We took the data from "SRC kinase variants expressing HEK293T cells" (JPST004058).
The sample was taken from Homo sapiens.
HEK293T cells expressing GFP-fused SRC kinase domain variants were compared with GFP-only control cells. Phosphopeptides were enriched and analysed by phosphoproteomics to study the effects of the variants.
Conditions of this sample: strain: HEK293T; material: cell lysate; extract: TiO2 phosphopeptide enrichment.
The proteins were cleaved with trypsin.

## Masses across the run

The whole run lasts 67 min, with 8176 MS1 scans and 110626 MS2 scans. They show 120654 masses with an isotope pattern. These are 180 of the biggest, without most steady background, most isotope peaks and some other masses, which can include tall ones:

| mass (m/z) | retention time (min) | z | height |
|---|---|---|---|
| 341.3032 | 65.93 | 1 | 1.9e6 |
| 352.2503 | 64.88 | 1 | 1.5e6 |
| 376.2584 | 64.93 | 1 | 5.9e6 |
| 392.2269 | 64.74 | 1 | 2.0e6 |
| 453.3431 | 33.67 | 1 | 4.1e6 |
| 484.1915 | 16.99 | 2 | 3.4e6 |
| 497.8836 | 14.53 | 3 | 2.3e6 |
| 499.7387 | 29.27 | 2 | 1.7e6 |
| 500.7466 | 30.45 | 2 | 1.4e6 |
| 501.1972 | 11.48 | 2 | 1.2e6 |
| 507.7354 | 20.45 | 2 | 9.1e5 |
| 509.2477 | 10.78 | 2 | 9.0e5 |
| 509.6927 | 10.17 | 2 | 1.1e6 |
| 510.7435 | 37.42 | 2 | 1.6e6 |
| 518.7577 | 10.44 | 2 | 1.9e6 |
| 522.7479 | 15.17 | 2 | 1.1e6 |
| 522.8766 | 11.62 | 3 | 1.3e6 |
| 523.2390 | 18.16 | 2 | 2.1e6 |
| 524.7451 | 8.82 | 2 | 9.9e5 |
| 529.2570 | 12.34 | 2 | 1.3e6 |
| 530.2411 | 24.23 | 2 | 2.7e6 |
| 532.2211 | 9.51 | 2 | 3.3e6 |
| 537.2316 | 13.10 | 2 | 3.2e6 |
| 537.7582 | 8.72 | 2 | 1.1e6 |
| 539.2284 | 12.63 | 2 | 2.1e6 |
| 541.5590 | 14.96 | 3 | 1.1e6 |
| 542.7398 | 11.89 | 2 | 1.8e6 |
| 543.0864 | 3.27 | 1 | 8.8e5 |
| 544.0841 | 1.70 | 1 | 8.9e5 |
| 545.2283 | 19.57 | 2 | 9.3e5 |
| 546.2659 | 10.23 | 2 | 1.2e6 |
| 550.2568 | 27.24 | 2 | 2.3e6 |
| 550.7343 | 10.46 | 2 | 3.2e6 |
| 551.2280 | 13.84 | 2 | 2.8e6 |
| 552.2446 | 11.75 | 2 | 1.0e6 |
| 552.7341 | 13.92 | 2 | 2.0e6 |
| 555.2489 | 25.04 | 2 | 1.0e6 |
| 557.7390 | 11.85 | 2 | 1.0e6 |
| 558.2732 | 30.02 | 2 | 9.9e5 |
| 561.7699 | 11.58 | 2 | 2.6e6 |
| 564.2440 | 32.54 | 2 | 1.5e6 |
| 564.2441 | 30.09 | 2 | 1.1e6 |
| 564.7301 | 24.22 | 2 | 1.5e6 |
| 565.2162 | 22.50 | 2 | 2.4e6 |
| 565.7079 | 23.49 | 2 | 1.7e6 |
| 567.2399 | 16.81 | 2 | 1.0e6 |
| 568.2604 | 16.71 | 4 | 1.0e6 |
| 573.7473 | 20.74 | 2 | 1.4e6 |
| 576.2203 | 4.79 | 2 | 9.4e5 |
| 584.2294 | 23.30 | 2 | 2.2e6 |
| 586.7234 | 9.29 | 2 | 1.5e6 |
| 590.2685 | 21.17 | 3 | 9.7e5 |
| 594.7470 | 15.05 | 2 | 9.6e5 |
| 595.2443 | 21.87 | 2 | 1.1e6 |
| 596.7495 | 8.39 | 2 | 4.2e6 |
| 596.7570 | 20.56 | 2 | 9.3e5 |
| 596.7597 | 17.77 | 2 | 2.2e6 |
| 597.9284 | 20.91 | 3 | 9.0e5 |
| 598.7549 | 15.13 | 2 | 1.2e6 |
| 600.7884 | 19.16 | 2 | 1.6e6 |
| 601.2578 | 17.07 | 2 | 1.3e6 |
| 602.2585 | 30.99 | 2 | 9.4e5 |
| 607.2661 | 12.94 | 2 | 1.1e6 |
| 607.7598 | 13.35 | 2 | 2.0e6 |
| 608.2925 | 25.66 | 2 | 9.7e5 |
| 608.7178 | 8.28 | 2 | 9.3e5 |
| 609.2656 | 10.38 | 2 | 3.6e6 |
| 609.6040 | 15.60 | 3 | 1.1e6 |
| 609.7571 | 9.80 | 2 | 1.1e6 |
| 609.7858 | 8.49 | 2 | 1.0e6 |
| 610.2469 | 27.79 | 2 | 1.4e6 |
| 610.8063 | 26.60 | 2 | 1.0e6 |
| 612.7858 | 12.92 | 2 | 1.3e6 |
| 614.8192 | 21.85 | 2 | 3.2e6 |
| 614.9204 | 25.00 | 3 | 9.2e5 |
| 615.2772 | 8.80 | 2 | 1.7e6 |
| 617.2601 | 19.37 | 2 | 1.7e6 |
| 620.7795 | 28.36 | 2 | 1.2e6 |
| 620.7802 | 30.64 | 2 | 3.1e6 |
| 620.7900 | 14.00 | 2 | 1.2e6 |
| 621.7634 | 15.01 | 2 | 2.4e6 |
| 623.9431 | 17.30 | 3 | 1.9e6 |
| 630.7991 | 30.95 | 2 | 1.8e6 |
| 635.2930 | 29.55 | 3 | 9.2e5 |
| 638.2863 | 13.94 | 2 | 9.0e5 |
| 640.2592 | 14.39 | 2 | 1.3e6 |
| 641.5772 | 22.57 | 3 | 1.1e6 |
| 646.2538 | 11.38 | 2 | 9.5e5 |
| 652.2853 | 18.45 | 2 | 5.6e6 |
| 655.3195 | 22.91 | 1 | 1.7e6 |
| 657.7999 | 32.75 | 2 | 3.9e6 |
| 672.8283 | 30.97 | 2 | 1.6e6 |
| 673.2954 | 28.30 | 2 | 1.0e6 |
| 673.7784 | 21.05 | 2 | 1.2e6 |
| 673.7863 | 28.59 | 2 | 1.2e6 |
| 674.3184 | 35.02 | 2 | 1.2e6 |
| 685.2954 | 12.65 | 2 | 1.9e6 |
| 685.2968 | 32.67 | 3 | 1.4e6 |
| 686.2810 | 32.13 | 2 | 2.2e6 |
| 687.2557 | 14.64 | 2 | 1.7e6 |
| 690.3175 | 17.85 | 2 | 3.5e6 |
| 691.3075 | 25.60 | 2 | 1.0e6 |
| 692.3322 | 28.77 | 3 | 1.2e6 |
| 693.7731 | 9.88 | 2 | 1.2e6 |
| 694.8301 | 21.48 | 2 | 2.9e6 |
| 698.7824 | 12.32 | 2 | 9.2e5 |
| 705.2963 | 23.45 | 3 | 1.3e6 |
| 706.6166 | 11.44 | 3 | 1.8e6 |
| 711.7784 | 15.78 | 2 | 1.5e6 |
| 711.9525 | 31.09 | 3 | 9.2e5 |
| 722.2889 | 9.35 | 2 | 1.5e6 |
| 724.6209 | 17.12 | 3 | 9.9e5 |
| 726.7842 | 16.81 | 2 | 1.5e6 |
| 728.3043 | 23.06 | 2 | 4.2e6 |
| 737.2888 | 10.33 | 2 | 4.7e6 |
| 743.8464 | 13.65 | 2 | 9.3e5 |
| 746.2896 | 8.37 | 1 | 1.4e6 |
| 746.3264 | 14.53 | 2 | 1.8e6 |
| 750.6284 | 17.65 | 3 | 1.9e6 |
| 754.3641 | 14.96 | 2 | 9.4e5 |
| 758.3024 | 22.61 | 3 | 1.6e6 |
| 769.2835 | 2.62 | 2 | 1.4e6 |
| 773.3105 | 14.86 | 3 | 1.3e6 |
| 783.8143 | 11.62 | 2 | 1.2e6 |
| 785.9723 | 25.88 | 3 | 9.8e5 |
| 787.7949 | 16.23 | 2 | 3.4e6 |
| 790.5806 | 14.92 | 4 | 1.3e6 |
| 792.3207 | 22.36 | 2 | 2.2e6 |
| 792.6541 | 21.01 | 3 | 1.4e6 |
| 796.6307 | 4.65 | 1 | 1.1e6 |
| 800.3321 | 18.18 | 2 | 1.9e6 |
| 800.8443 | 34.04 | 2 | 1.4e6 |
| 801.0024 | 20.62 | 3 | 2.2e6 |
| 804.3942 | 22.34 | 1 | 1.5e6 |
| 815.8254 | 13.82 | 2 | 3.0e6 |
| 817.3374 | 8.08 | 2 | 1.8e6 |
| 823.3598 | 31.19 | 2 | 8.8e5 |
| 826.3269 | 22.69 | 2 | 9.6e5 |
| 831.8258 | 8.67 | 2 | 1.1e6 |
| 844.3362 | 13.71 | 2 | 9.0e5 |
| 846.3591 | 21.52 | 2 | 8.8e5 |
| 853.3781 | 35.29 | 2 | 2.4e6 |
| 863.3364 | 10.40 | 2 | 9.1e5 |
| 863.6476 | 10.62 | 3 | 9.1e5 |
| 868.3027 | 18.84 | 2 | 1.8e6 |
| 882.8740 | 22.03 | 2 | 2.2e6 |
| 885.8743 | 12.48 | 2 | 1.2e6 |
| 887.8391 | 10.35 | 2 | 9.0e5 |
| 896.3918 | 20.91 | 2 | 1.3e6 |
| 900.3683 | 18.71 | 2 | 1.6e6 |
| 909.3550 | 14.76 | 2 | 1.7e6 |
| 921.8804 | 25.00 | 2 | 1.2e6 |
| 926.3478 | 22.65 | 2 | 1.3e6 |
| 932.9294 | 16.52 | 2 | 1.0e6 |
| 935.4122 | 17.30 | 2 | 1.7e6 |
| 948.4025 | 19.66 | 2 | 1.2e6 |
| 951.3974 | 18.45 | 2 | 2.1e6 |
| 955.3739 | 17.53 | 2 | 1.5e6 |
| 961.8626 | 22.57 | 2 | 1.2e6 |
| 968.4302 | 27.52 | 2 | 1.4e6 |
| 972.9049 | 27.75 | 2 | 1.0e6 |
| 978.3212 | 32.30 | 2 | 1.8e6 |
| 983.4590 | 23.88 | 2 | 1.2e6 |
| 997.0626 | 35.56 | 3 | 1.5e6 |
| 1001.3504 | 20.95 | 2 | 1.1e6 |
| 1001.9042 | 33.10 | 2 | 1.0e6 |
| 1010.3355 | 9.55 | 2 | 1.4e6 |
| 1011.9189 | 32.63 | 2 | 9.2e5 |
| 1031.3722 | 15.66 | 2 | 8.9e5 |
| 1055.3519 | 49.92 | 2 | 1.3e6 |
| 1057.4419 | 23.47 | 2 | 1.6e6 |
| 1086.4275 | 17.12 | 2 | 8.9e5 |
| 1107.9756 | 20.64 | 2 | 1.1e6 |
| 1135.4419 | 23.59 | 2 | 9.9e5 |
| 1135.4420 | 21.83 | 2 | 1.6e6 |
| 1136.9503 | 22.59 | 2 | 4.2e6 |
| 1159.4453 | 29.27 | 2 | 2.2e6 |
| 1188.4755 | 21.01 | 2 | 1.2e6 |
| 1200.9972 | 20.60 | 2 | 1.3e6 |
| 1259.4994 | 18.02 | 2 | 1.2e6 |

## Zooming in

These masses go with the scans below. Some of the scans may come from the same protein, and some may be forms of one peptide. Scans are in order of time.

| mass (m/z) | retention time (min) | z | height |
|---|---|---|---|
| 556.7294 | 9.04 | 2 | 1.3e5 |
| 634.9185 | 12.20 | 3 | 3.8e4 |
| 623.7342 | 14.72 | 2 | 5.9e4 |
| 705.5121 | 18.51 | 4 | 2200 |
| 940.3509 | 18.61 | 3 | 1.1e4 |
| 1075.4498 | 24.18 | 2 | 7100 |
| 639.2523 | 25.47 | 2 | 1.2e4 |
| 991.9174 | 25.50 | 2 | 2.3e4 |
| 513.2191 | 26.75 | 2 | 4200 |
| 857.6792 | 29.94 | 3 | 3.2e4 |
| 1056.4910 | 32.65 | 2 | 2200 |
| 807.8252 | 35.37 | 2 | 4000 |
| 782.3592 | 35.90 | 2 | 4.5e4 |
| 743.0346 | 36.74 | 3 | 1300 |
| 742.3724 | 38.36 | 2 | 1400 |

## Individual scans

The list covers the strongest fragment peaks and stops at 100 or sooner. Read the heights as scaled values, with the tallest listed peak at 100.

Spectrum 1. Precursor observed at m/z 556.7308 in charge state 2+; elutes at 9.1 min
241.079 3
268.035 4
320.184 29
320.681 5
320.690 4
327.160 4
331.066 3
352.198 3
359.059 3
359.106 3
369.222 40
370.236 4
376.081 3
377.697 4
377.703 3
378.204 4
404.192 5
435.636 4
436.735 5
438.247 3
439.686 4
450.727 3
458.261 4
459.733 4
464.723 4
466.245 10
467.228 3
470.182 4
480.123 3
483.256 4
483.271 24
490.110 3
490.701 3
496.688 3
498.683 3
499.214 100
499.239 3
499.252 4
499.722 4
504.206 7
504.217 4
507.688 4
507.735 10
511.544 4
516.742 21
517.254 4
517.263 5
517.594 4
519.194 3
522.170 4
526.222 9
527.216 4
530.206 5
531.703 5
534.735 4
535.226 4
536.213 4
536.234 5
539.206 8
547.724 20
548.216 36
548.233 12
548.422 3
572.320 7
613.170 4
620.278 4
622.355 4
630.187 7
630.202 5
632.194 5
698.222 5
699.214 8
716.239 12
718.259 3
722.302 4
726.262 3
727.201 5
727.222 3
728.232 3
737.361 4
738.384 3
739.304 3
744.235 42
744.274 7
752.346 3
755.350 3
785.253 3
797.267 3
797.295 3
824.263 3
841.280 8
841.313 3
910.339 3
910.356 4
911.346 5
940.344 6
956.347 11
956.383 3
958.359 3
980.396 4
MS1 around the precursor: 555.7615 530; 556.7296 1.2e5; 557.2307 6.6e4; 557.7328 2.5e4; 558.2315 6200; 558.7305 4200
Fragment ions:
  369.222 y3 +PPR
  483.271 y4 +N
  320.184 y5^2 +R
  377.703 y6^2 +D
  499.214 y7^2 +Y[+79.9663]
  359.059 b2 +DY[+79.9663]
  630.187 b4 +DR
  744.235 b5 +N
  841.280 b6 +P
  352.198 y3-NH3
  466.245 y4-NH3
  737.361 y6-NH3
  980.396 y7-NH3
  490.701 y7-NH3^2
  613.170 b4-NH3
  727.201 b5-NH3
  824.263 b6-NH3
  331.066 a2
  716.239 a5
  507.735 prec-H3PO4^2
  547.724 prec-H2O^2
  548.216 prec-NH3^2
Top hit: DY[+79.9663]DRNPPR
P(correct): 0.99
Close rivals: n/a
From: RNA-binding protein 26 (RBM26, Q5T8P6)

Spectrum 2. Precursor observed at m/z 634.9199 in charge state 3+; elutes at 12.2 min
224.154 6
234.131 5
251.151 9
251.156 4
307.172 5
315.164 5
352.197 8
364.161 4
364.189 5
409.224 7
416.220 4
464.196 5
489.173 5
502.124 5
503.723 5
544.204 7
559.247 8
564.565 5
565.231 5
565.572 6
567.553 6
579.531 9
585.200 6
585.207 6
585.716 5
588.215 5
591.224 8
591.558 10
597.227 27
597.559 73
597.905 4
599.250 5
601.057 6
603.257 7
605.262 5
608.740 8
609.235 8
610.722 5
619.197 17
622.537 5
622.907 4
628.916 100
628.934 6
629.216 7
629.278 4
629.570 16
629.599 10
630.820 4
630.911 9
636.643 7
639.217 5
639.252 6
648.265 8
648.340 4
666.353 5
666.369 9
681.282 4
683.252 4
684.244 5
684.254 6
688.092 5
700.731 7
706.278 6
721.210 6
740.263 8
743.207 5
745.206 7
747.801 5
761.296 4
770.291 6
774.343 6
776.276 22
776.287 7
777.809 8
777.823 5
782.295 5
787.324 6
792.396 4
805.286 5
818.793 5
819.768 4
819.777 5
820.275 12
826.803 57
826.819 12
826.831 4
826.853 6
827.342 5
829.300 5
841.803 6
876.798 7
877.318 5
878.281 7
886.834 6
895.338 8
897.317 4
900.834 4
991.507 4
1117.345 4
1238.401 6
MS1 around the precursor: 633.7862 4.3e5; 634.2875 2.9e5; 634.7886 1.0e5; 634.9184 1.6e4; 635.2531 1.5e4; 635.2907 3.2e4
Fragment ions:
  364.161 y3 +C[+57.0215]GK
  897.317 y7
  619.197 y9^2 +PY[+79.9663]
  683.252 y10^2 +K
  776.276 y12^2 +GE
  826.803 y13^2 +T
  895.338 y14^2 +H
  597.227 y14^3
  251.151 b2 +IH
  352.197 b3 +T
  409.224 b4 +G
  666.353 b6 +EK
  503.723 b8^2 +PY[+79.9663]
  648.265 b10^2 +EC[+57.0215]
  770.291 b12^2 +DE
  886.834 y14-NH3^2
  648.340 b6-H2O
  559.247 b9-H2O^2
  639.252 b10-H2O^2
  761.296 b12-H2O^2
  841.803 b13-NH3^2
  628.916 prec-H2O^3
  315.164 internal GEK
Top hit: IHTGEKPY[+79.9663]EC[+57.0215]DEC[+57.0215]GK
P(correct): 0.70
Close rivals: IHTGEKPY[+79.9663]EC[+57.0215]EDC[+57.0215]GK (0.25)
The evidence is split between these peptides.
From: Zinc finger protein with KRAB and SCAN domains 8 (ZKSCAN8, Q15776) (or a close relative), if the peptide is right

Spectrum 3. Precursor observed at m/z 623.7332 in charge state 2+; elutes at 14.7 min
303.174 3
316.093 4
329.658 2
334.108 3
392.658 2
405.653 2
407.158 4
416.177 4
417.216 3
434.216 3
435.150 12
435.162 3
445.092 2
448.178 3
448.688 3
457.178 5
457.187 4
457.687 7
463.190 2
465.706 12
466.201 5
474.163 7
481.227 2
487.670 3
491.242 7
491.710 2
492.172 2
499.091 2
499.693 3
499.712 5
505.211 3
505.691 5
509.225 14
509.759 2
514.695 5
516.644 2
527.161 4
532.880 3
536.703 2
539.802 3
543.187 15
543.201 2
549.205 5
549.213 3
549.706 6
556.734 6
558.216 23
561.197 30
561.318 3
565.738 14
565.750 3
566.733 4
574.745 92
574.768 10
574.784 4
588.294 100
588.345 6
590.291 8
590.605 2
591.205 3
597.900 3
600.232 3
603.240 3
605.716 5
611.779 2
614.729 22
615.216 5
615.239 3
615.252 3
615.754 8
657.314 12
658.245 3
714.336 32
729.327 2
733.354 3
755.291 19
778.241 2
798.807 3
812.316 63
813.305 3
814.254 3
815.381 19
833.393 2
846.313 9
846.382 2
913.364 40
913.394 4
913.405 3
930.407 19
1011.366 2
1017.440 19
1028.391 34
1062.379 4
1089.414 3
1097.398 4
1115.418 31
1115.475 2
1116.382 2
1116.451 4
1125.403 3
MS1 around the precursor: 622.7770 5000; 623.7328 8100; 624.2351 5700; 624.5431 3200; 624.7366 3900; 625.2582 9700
Fragment ions:
  303.174 y2 +QR
  434.216 y3 +M
  491.242 y4 +G
  588.294 y5 +P
  755.291 y6 +S[+79.9663]
  812.316 y7 +G
  913.364 y8 +T
  457.187 y8^2
  1028.391 y9 +D
  514.695 y9^2
  1115.418 y10 +S
  558.216 y10^2
  334.108 b3 +MSD
  435.150 b4 +T
  492.172 b5 +G
  657.314 y6-H3PO4
  714.336 y7-H3PO4
  815.381 y8-H3PO4
  448.178 y8-H2O^2
  930.407 y9-H3PO4
  1011.366 y9-NH3
  465.706 y9-H3PO4^2
  505.691 y9-H2O^2
  1017.440 y10-H3PO4
  1097.398 y10-H2O
  509.225 y10-H3PO4^2
  549.205 y10-H2O^2
  549.706 y10-NH3^2
  316.093 b3-H2O
  474.163 b5-H2O
  561.197 b6-H3PO4
  658.245 b7-H3PO4
  846.313 b9-H3PO4
  407.158 a4
  574.745 prec-H3PO4^2
  614.729 prec-H2O^2
  615.216 prec-NH3^2
Top hit: MSDTGS[+79.9663]PGMQR
P(correct): 0.99
Close rivals: n/a
From: Kinesin-like protein KIF1B (KIF1B, O60333)

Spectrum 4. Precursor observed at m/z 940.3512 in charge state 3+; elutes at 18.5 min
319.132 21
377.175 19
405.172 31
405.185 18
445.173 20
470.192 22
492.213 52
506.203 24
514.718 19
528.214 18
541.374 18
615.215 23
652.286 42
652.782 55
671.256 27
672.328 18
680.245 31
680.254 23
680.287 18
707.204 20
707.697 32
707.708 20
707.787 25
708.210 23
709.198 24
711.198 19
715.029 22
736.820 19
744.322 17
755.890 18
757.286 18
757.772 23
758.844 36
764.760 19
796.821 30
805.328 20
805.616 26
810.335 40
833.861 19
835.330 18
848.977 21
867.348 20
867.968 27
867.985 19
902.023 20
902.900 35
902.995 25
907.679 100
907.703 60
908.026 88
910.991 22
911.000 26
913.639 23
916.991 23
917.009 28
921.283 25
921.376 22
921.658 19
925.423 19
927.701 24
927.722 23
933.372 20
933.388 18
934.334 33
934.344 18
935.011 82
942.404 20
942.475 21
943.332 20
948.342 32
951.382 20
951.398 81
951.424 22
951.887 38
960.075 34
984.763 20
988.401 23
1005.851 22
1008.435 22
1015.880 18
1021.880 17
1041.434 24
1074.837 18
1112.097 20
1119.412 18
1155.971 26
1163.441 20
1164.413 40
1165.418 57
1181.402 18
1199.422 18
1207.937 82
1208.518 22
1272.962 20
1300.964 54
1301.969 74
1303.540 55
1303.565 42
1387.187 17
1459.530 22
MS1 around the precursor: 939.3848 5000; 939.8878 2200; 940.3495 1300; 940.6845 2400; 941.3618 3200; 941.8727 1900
Fragment ions:
  445.173 y6^2
  1163.441 y9 +GC[+57.0215]G
  1005.851 y16^2
  1164.413 y19^2 +STE
  1207.937 y20^2 +S
  1300.964 y22^2 +GE
  405.172 b4
  492.213 b5 +S
  680.287 b7 +ST
  1008.435 y8-H3PO4
  1199.422 y20-NH3^2
  907.679 prec-H3PO4^3
  934.344 prec-H2O^3
Top hit: AFGESSTESDEEEEEGC[+57.0215]GHT[+79.9663]HC[+57.0215]VR
P(correct): 0.55
Close rivals: AFGESSTES[+79.9663]DEEEEEGC[+57.0215]GHTHC[+57.0215]VR (0.30)
The doubt is over which residue is modified.
From: E3 ubiquitin-protein ligase PPP1R11 (PPP1R11, O60927)

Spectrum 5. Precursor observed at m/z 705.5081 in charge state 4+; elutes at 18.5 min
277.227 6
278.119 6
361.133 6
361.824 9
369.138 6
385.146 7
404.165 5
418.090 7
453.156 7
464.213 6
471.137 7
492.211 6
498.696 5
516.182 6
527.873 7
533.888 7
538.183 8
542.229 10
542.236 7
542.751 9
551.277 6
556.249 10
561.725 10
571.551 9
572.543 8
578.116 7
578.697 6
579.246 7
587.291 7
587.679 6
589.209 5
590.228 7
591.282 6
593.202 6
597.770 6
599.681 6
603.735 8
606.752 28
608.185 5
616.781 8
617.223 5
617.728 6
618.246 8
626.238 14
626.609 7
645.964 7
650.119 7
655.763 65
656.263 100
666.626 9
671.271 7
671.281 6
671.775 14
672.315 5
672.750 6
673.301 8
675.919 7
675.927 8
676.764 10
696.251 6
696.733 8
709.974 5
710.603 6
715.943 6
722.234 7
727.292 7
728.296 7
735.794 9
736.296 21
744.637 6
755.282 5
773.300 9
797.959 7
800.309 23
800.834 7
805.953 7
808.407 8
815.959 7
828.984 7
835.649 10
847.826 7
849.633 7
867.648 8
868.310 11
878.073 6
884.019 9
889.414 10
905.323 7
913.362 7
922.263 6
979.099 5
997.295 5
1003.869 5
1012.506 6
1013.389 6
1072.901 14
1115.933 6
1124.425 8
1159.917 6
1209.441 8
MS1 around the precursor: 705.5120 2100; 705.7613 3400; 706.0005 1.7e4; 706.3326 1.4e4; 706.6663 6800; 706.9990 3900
Fragment ions:
  672.315 y5
  542.229 y9^2
  361.824 y9^3
  606.752 y10^2 +E
  671.271 y11^2 +E
  735.794 y12^2 +E
  800.309 y13^2 +E
  533.888 y13^3
  867.648 y22^3
  492.211 b5
  579.246 b6 +S
  727.292 y12-NH3^2
  913.362 y15-H2O^2
  464.213 a5
Top hit: AFGESSTES[+79.9663]DEEEEEGC[+57.0215]GHTHC[+57.0215]VR
P(correct): 0.30
Close rivals: AFGES[+79.9663]STESDEEEEEGC[+57.0215]GHTHC[+57.0215]VR (0.25); AFGESS[+79.9663]TESDEEEEEGC[+57.0215]GHTHC[+57.0215]VR (0.20); AFGESST[+79.9663]ESDEEEEEGC[+57.0215]GHTHC[+57.0215]VR (0.15)
The doubt is over which residue is modified.
From: E3 ubiquitin-protein ligase PPP1R11 (PPP1R11, O60927)

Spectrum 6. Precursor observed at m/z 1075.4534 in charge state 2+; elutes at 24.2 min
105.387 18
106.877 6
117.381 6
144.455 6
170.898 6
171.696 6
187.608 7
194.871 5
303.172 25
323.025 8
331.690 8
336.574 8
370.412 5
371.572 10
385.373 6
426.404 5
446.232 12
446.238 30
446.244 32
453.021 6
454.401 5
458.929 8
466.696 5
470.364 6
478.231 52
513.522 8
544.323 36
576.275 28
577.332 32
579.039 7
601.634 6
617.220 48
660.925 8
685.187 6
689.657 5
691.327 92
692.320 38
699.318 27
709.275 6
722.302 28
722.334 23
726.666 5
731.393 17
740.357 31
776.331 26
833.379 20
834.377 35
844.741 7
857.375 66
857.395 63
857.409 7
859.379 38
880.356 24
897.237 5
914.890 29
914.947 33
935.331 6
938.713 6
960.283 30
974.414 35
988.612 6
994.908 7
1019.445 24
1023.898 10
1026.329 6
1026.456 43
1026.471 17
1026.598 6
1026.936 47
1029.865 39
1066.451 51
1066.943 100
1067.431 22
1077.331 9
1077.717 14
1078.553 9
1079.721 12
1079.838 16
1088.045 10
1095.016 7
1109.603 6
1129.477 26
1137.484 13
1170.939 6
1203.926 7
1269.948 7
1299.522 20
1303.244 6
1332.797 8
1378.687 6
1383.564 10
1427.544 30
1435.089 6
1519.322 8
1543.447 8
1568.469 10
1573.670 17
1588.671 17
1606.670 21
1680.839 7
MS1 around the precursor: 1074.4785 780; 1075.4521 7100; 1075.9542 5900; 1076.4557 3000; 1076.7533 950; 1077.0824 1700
Fragment ions:
  446.238 y4
  691.327 y7 +GGM
  1299.522 y12
  1427.544 y13 +Q
  478.231 b5
  833.379 b9-H2O
  834.377 b9-NH3
  1606.670 b17-H3PO4
  1026.456 prec-H3PO4^2
  1066.451 prec-H2O^2
  1066.943 prec-NH3^2
Top hit: TAFGTSSAQTDS[+79.9663]PQGGMPSSR
P(correct): 0.85
Close rivals: n/a
From: Zinc finger protein 217 (ZNF217, O75362)

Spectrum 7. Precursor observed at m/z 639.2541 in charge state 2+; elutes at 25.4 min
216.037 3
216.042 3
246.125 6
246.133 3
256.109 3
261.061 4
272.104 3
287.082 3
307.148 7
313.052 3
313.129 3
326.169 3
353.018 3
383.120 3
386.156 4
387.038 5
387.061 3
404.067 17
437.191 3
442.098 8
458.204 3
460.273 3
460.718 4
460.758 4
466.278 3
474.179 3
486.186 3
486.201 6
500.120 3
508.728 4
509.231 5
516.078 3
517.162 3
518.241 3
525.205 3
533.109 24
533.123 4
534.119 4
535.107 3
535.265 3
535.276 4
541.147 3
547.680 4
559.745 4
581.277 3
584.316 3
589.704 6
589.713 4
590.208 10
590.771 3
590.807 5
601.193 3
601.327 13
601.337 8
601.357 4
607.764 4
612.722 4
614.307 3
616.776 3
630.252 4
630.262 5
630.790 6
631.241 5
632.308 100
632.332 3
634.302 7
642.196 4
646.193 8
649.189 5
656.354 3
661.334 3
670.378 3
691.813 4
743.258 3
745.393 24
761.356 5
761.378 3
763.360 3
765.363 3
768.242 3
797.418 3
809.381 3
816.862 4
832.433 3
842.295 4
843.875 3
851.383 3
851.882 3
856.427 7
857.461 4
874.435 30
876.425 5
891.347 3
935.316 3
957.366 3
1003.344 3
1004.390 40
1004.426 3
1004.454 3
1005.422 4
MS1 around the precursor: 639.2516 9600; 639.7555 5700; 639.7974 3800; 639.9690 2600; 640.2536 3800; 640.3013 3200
Fragment ions:
  307.148 y2 +C[+57.0215]K
  535.265 y4 +VE
  632.308 y5 +P
  745.393 y6 +L
  874.435 y7 +E
  404.067 b2 +Y[+79.9663]C[+57.0215]
  533.109 b3 +E
  646.193 b4 +L
  743.258 b5 +P
  614.307 y5-H2O
  856.427 y7-H2O
  508.728 y8-H2O^2
  509.231 y8-NH3^2
  216.042 a1
  630.252 prec-H2O^2
  326.169 internal PVE
  486.201 internal PVEC[+57.0215]
Top hit: Y[+79.9663]C[+57.0215]ELPVEC[+57.0215]K
P(correct): 0.99
Close rivals: n/a
From: General transcription factor IIH subunit 2-like protein (GTF2H2C, Q6P1K8) (or a close relative)

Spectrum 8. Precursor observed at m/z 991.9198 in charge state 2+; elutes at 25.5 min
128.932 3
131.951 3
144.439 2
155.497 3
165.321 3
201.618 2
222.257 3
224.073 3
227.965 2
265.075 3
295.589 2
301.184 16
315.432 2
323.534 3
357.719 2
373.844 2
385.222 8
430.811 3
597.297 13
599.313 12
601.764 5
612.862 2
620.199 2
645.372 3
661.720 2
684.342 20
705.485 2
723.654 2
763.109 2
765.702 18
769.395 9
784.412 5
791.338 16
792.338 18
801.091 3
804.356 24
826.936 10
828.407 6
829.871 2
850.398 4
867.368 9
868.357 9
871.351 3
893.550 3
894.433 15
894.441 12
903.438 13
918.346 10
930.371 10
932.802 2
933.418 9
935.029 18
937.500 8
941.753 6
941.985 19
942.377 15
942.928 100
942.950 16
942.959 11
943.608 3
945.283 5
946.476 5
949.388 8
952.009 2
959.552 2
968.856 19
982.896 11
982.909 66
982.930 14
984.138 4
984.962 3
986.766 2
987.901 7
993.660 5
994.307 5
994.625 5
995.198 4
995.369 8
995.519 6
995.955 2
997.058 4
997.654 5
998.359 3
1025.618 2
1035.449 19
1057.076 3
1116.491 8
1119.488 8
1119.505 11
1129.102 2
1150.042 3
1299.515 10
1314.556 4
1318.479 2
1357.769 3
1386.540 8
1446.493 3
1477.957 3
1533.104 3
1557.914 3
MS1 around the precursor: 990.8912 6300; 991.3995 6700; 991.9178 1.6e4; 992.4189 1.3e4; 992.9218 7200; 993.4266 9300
Fragment ions:
  867.368 y7
  1035.449 y9 +PA
  1299.515 y11 +PS[+79.9663]
  1386.540 y12 +S
  385.222 b3 +ERV
  597.297 b5 +PD
  684.342 b6 +S
  1116.491 b10
  769.395 y7-H3PO4
  850.398 b8-H3PO4
  930.371 b8-H2O
  942.928 prec-H3PO4^2
  982.909 prec-H2O^2
Top hit: ERVPDSPS[+79.9663]PAPS[+79.9663]LEEGR
P(correct): 0.90
Close rivals: n/a
From: Dachshund homolog 1 (DACH1, Q9UI36)

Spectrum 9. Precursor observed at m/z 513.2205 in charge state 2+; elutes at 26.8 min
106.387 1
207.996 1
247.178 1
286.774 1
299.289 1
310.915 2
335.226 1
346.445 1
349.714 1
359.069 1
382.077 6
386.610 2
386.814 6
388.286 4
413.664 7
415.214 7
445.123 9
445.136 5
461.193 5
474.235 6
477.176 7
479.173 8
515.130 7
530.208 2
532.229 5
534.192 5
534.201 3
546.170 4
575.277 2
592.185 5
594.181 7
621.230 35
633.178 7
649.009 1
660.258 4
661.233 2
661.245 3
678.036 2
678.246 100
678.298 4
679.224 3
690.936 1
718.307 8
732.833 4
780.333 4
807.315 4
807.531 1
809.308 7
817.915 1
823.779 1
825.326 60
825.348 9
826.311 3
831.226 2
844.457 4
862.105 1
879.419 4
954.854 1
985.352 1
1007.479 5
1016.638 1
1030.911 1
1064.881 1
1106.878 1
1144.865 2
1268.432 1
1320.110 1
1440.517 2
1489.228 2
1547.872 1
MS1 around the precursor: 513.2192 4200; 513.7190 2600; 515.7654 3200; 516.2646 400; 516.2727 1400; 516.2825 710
Fragment ions:
  477.176 y3 +Y[+79.9663]SK
  534.192 y4 +G
  621.230 y5 +S
  678.246 y6 +G
  825.326 y7 +F
  661.233 y6-NH3
  807.315 y7-H2O
  461.193 y8-NH3^2
  474.235 b5-H2O
Top hit: SLFGSGY[+79.9663]SK
P(correct): 0.99
Close rivals: n/a
From: Kinesin-like protein KIF1B (KIF1B, O60333)

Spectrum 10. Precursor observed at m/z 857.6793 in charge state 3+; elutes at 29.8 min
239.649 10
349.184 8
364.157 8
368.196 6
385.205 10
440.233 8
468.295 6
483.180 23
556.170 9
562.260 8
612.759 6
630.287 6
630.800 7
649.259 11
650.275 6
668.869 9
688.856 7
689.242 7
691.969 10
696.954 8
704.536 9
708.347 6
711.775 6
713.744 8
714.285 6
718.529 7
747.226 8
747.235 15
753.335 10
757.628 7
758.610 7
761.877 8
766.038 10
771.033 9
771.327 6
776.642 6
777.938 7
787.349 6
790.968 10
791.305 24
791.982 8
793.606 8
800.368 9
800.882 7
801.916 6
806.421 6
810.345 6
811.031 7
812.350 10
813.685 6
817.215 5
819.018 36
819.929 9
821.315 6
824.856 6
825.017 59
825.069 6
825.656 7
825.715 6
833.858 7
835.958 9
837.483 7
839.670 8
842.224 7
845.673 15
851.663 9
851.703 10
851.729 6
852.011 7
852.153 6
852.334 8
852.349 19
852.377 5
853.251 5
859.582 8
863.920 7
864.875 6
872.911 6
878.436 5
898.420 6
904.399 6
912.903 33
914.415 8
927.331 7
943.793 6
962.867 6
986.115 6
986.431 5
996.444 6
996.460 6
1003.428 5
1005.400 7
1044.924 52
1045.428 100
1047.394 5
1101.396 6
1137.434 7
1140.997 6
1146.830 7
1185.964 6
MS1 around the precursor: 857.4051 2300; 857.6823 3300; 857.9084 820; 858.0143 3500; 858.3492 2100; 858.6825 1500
Fragment ions:
  239.649 y3^2 +FRR
  878.436 y7
  630.287 y10^2 +HED
  912.903 y15^2
  1044.924 y17^2 +PS[+79.9663]
  1185.964 y19^2 +TT[+79.9663]
  790.968 y19^3
  483.180 b4
  747.235 b6 +PS[+79.9663]
  863.920 y15-H3PO4^2
  904.399 y15-NH3^2
  385.205 b4-H3PO4
  649.259 b6-H3PO4
  927.331 b8-H2O
  1101.396 b10-H3PO4
  825.017 prec-H3PO4^3
  851.663 prec-H2O^3
  852.011 prec-NH3^3
  791.305 y19^3 M+1
  852.349 prec-NH3^3 M+1
  1045.428 y17^2 M+1
Top hit: LSTT[+79.9663]PS[+79.9663]PTS[+79.9663]SLHEDGVEDFRR
P(correct): 0.25
Close rivals: LSTT[+79.9663]PS[+79.9663]PTSS[+79.9663]LHEDGVEDFRR (0.20); LS[+79.9663]TTPS[+79.9663]PTS[+79.9663]SLHEDGVEDFRR (0.10); LS[+79.9663]TTPS[+79.9663]PTSS[+79.9663]LHEDGVEDFRR (0.10)
The doubt is over which residue is modified.
From: TOX high mobility group box family member 4 (TOX4, O94842), if the peptide is right

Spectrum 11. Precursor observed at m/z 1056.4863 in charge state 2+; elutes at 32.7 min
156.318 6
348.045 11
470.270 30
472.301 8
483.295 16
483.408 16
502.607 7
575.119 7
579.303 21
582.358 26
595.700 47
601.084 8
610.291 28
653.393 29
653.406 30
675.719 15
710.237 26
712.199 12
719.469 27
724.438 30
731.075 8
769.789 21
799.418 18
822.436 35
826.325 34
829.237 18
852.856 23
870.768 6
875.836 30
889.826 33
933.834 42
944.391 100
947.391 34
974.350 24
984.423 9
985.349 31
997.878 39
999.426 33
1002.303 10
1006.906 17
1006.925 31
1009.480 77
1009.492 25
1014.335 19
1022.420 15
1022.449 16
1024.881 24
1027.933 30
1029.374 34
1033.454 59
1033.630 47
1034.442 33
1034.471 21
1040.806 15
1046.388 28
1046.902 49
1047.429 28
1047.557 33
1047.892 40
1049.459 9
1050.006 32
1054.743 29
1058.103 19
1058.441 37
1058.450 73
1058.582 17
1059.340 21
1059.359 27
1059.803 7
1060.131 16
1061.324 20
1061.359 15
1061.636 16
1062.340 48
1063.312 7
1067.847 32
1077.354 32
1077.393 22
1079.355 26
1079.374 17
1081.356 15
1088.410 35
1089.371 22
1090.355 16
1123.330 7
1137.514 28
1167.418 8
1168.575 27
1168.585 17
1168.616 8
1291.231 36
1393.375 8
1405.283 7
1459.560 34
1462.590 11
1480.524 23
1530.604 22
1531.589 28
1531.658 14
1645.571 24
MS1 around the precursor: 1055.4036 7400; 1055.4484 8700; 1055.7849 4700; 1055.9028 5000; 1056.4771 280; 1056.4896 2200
Fragment ions:
  944.391 y8
  1459.560 y13
  1530.604 y14 +A
  582.358 b6
  653.393 b7 +A
  724.438 b8 +A
  1168.585 b12
  822.436 b9-NH3
Top hit: VAVQAIAADEEAPDY[+79.9663]GSGIR
P(correct): 0.60
Close rivals: n/a
From: Kinesin-like protein KIF1B (KIF1B, O60333), if the peptide is right

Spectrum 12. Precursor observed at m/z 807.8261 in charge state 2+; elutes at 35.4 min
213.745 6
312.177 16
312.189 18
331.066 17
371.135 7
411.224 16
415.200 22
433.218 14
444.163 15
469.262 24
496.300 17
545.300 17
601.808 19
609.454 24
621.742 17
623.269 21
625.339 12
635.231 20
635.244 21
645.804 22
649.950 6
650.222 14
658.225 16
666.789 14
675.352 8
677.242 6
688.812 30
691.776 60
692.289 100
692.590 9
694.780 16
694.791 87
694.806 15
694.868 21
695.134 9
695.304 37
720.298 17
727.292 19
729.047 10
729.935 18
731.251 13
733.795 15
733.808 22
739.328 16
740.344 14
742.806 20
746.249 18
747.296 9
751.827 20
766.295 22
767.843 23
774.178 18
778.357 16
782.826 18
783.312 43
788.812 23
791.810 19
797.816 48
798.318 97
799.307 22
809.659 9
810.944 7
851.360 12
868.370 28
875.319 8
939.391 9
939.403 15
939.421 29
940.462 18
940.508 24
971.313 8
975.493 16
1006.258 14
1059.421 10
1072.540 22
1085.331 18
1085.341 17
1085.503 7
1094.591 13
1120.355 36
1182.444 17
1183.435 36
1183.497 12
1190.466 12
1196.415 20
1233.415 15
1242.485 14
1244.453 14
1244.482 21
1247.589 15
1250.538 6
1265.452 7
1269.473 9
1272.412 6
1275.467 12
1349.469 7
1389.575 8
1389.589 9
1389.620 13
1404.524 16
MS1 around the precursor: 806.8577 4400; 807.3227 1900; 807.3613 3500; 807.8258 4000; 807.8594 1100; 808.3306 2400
Fragment ions:
  312.177 y2 +HR
  496.300 y4 +LA
  739.328 y5 +Y[+79.9663]
  868.370 y6 +E
  939.403 y7 +A
  1182.444 y8 +Y[+79.9663]
  1269.473 y9 +S
  635.244 y9^2
  691.776 y10^2 +L
  433.218 b4
  851.360 y6-NH3
  733.795 y11-NH3^2
  415.200 b4-H2O
  658.225 b5-H2O
  799.307 prec-NH3^2
Top hit: MTLSY[+79.9663]AEY[+79.9663]LAHR
P(correct): 0.98
Close rivals: n/a
From: Nuclear protein AMMECR1 (AMMECR1, Q9Y4X0)

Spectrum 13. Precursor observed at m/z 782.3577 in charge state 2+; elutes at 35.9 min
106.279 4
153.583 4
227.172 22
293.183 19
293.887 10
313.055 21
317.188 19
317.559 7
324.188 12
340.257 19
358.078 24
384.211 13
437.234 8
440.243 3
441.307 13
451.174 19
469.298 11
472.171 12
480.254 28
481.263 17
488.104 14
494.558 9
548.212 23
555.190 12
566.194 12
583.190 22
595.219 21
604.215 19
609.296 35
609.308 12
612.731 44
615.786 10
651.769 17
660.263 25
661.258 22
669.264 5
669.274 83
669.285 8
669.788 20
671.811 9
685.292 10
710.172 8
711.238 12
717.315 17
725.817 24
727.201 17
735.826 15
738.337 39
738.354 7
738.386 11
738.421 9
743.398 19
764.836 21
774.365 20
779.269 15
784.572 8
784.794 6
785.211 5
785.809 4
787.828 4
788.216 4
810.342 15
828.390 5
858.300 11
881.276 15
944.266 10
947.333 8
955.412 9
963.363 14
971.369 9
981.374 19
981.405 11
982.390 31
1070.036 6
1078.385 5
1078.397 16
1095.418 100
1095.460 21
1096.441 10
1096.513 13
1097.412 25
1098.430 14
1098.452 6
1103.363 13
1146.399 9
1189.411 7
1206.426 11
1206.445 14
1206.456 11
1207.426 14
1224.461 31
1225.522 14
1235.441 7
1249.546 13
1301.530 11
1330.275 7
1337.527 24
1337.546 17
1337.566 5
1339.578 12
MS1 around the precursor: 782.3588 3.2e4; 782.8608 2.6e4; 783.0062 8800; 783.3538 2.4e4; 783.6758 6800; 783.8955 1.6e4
Fragment ions:
  317.188 y3 +AAR
  480.254 y4 +Y
  609.296 y5 +E
  738.337 y6 +E
  981.374 y7 +Y[+79.9663]
  1095.418 y8 +N
  548.212 y8^2
  1224.461 y9 +E
  612.731 y9^2
  1337.546 y10 +L
  669.274 y10^2
  725.817 y11^2 +L
  227.172 b2 +LL
  340.257 b3 +L
  469.298 b4 +E
  955.412 b7 +NY[+79.9663]E
  963.363 y7-H2O
  1078.385 y8-NH3
  1206.445 y9-H2O
  1207.426 y9-NH3
  604.215 y9-NH3^2
  660.263 y10-H2O^2
  717.315 y11-NH3^2
  1301.530 b10-NH3
  441.307 a4
  358.078 internal NY[+79.9663]
Top hit: LLLENY[+79.9663]EEYAAR
P(correct): 0.99
Close rivals: n/a
From: Ubiquitin-conjugating enzyme E2 S (UBE2S, Q16763)

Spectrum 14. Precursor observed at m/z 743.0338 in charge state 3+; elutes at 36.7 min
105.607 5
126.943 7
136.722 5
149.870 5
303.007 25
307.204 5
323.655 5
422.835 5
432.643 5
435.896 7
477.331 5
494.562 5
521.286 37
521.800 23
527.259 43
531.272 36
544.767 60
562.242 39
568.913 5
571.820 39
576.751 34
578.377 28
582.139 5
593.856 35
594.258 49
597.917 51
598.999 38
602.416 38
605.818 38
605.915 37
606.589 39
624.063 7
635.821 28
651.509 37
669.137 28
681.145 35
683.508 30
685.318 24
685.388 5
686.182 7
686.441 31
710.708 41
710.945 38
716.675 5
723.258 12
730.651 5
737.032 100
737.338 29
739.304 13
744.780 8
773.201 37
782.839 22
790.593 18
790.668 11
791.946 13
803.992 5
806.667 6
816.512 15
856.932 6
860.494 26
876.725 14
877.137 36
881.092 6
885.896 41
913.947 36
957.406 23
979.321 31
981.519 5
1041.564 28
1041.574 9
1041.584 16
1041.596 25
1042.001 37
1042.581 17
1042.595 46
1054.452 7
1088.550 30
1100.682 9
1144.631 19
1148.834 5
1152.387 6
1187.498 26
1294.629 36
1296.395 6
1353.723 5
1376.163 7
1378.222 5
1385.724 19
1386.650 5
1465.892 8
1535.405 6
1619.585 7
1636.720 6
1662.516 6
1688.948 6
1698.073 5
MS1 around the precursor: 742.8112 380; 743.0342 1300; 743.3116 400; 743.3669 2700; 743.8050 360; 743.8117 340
Fragment ions:
  686.441 y6
  1041.584 y9 +PEE
  521.286 y9^2
  571.820 y10^2 +T
  1385.724 y12 +DQ
  957.406 b9
  1088.550 b11-H3PO4
  544.767 b11-H3PO4^2
  737.032 prec-H2O^3
  1042.581 y9 M+1
Top hit: KPSAPS[+79.9663]PPDQTPEEDLVIVK
P(correct): 0.75
Close rivals: KPS[+79.9663]APSPPDQTPEEDLVIVK (0.15)
The doubt is over which residue is modified.
From: Zinc finger protein with KRAB and SCAN domains 8 (ZKSCAN8, Q15776)

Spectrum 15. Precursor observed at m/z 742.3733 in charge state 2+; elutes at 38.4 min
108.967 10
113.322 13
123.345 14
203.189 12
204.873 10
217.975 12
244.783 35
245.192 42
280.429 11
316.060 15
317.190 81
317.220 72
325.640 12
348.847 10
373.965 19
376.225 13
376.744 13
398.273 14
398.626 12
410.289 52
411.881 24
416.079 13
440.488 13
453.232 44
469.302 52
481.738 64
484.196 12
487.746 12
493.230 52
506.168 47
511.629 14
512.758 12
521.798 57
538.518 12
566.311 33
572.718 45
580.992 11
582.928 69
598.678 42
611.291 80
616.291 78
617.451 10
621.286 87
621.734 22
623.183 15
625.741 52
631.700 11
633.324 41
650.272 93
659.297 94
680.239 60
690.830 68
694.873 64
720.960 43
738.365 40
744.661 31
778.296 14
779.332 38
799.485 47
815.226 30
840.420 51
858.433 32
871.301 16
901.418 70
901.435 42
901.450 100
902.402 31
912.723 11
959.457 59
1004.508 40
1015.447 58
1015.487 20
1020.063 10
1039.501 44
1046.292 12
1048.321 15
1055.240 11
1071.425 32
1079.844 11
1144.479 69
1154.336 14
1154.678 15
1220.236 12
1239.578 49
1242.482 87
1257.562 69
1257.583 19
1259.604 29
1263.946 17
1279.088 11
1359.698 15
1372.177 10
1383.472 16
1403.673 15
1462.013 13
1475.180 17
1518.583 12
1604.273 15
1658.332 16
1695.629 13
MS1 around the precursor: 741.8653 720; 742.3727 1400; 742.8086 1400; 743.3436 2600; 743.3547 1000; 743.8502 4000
Compared with scan 13, this peptide measures about 79.97 Da lighter. The peaks in common include that scan's b4 and y3. Moved by the same mass: that scan's y7 to 901.418, y8 to 1015.447, y9 to 1144.479, y10 to 1257.583.
Fragment ions:
  317.190 y3 +AAR
  901.418 y7
  1015.447 y8 +N
  1144.479 y9 +E
  1257.583 y10 +L
  469.302 b4
  1004.508 b8
  1239.578 y10-H2O
  566.311 b5-NH3
  858.433 b7-NH3
Top hit: LLLENYEEYAAR
P(correct): 0.99
Close rivals: n/a
From: Ubiquitin-conjugating enzyme E2 S (UBE2S, Q16763)

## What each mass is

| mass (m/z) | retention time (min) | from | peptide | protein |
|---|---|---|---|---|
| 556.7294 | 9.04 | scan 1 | DY[+79.9663]DRNPPR | RBM26 |
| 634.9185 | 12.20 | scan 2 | IHTGEKPY[+79.9663]EC[+57.0215]DEC[+57.0215]GK (uncertain) | ZKSCAN8 (or a close relative), if the peptide is right |
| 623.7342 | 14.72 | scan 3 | MSDTGS[+79.9663]PGMQR | KIF1B |
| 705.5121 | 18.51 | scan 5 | AFGESSTES[+79.9663]DEEEEEGC[+57.0215]GHTHC[+57.0215]VR (site uncertain) | PPP1R11 |
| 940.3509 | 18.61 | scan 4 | AFGESSTESDEEEEEGC[+57.0215]GHT[+79.9663]HC[+57.0215]VR (site uncertain) | PPP1R11 |
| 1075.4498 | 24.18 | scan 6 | TAFGTSSAQTDS[+79.9663]PQGGMPSSR | ZNF217 |
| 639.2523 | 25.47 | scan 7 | Y[+79.9663]C[+57.0215]ELPVEC[+57.0215]K | GTF2H2C (or a close relative) |
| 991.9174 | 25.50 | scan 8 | ERVPDSPS[+79.9663]PAPS[+79.9663]LEEGR | DACH1 |
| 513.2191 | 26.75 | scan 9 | SLFGSGY[+79.9663]SK | KIF1B |
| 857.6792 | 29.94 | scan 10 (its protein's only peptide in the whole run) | LSTT[+79.9663]PS[+79.9663]PTS[+79.9663]SLHEDGVEDFRR (only a guess) | TOX4, if the peptide is right (rests on one peptide) |
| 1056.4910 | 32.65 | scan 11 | VAVQAIAADEEAPDY[+79.9663]GSGIR (uncertain) | KIF1B, if the peptide is right |
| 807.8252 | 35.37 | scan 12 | MTLSY[+79.9663]AEY[+79.9663]LAHR | AMMECR1 |
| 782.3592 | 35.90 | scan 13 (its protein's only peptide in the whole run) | LLLENY[+79.9663]EEYAAR | UBE2S (rests on one peptide) |
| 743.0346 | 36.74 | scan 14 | KPSAPS[+79.9663]PPDQTPEEDLVIVK (site uncertain) | ZKSCAN8 |
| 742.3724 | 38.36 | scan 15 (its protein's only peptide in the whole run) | LLLENYEEYAAR | UBE2S (rests on one peptide) |

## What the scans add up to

- Scans 3 and 9: 2 peptides of Kinesin-like protein KIF1B (KIF1B, O60333). These scans cover residues 1423-1431 and 1449-1459 of its 1816 residues. Scan 11 may belong here too.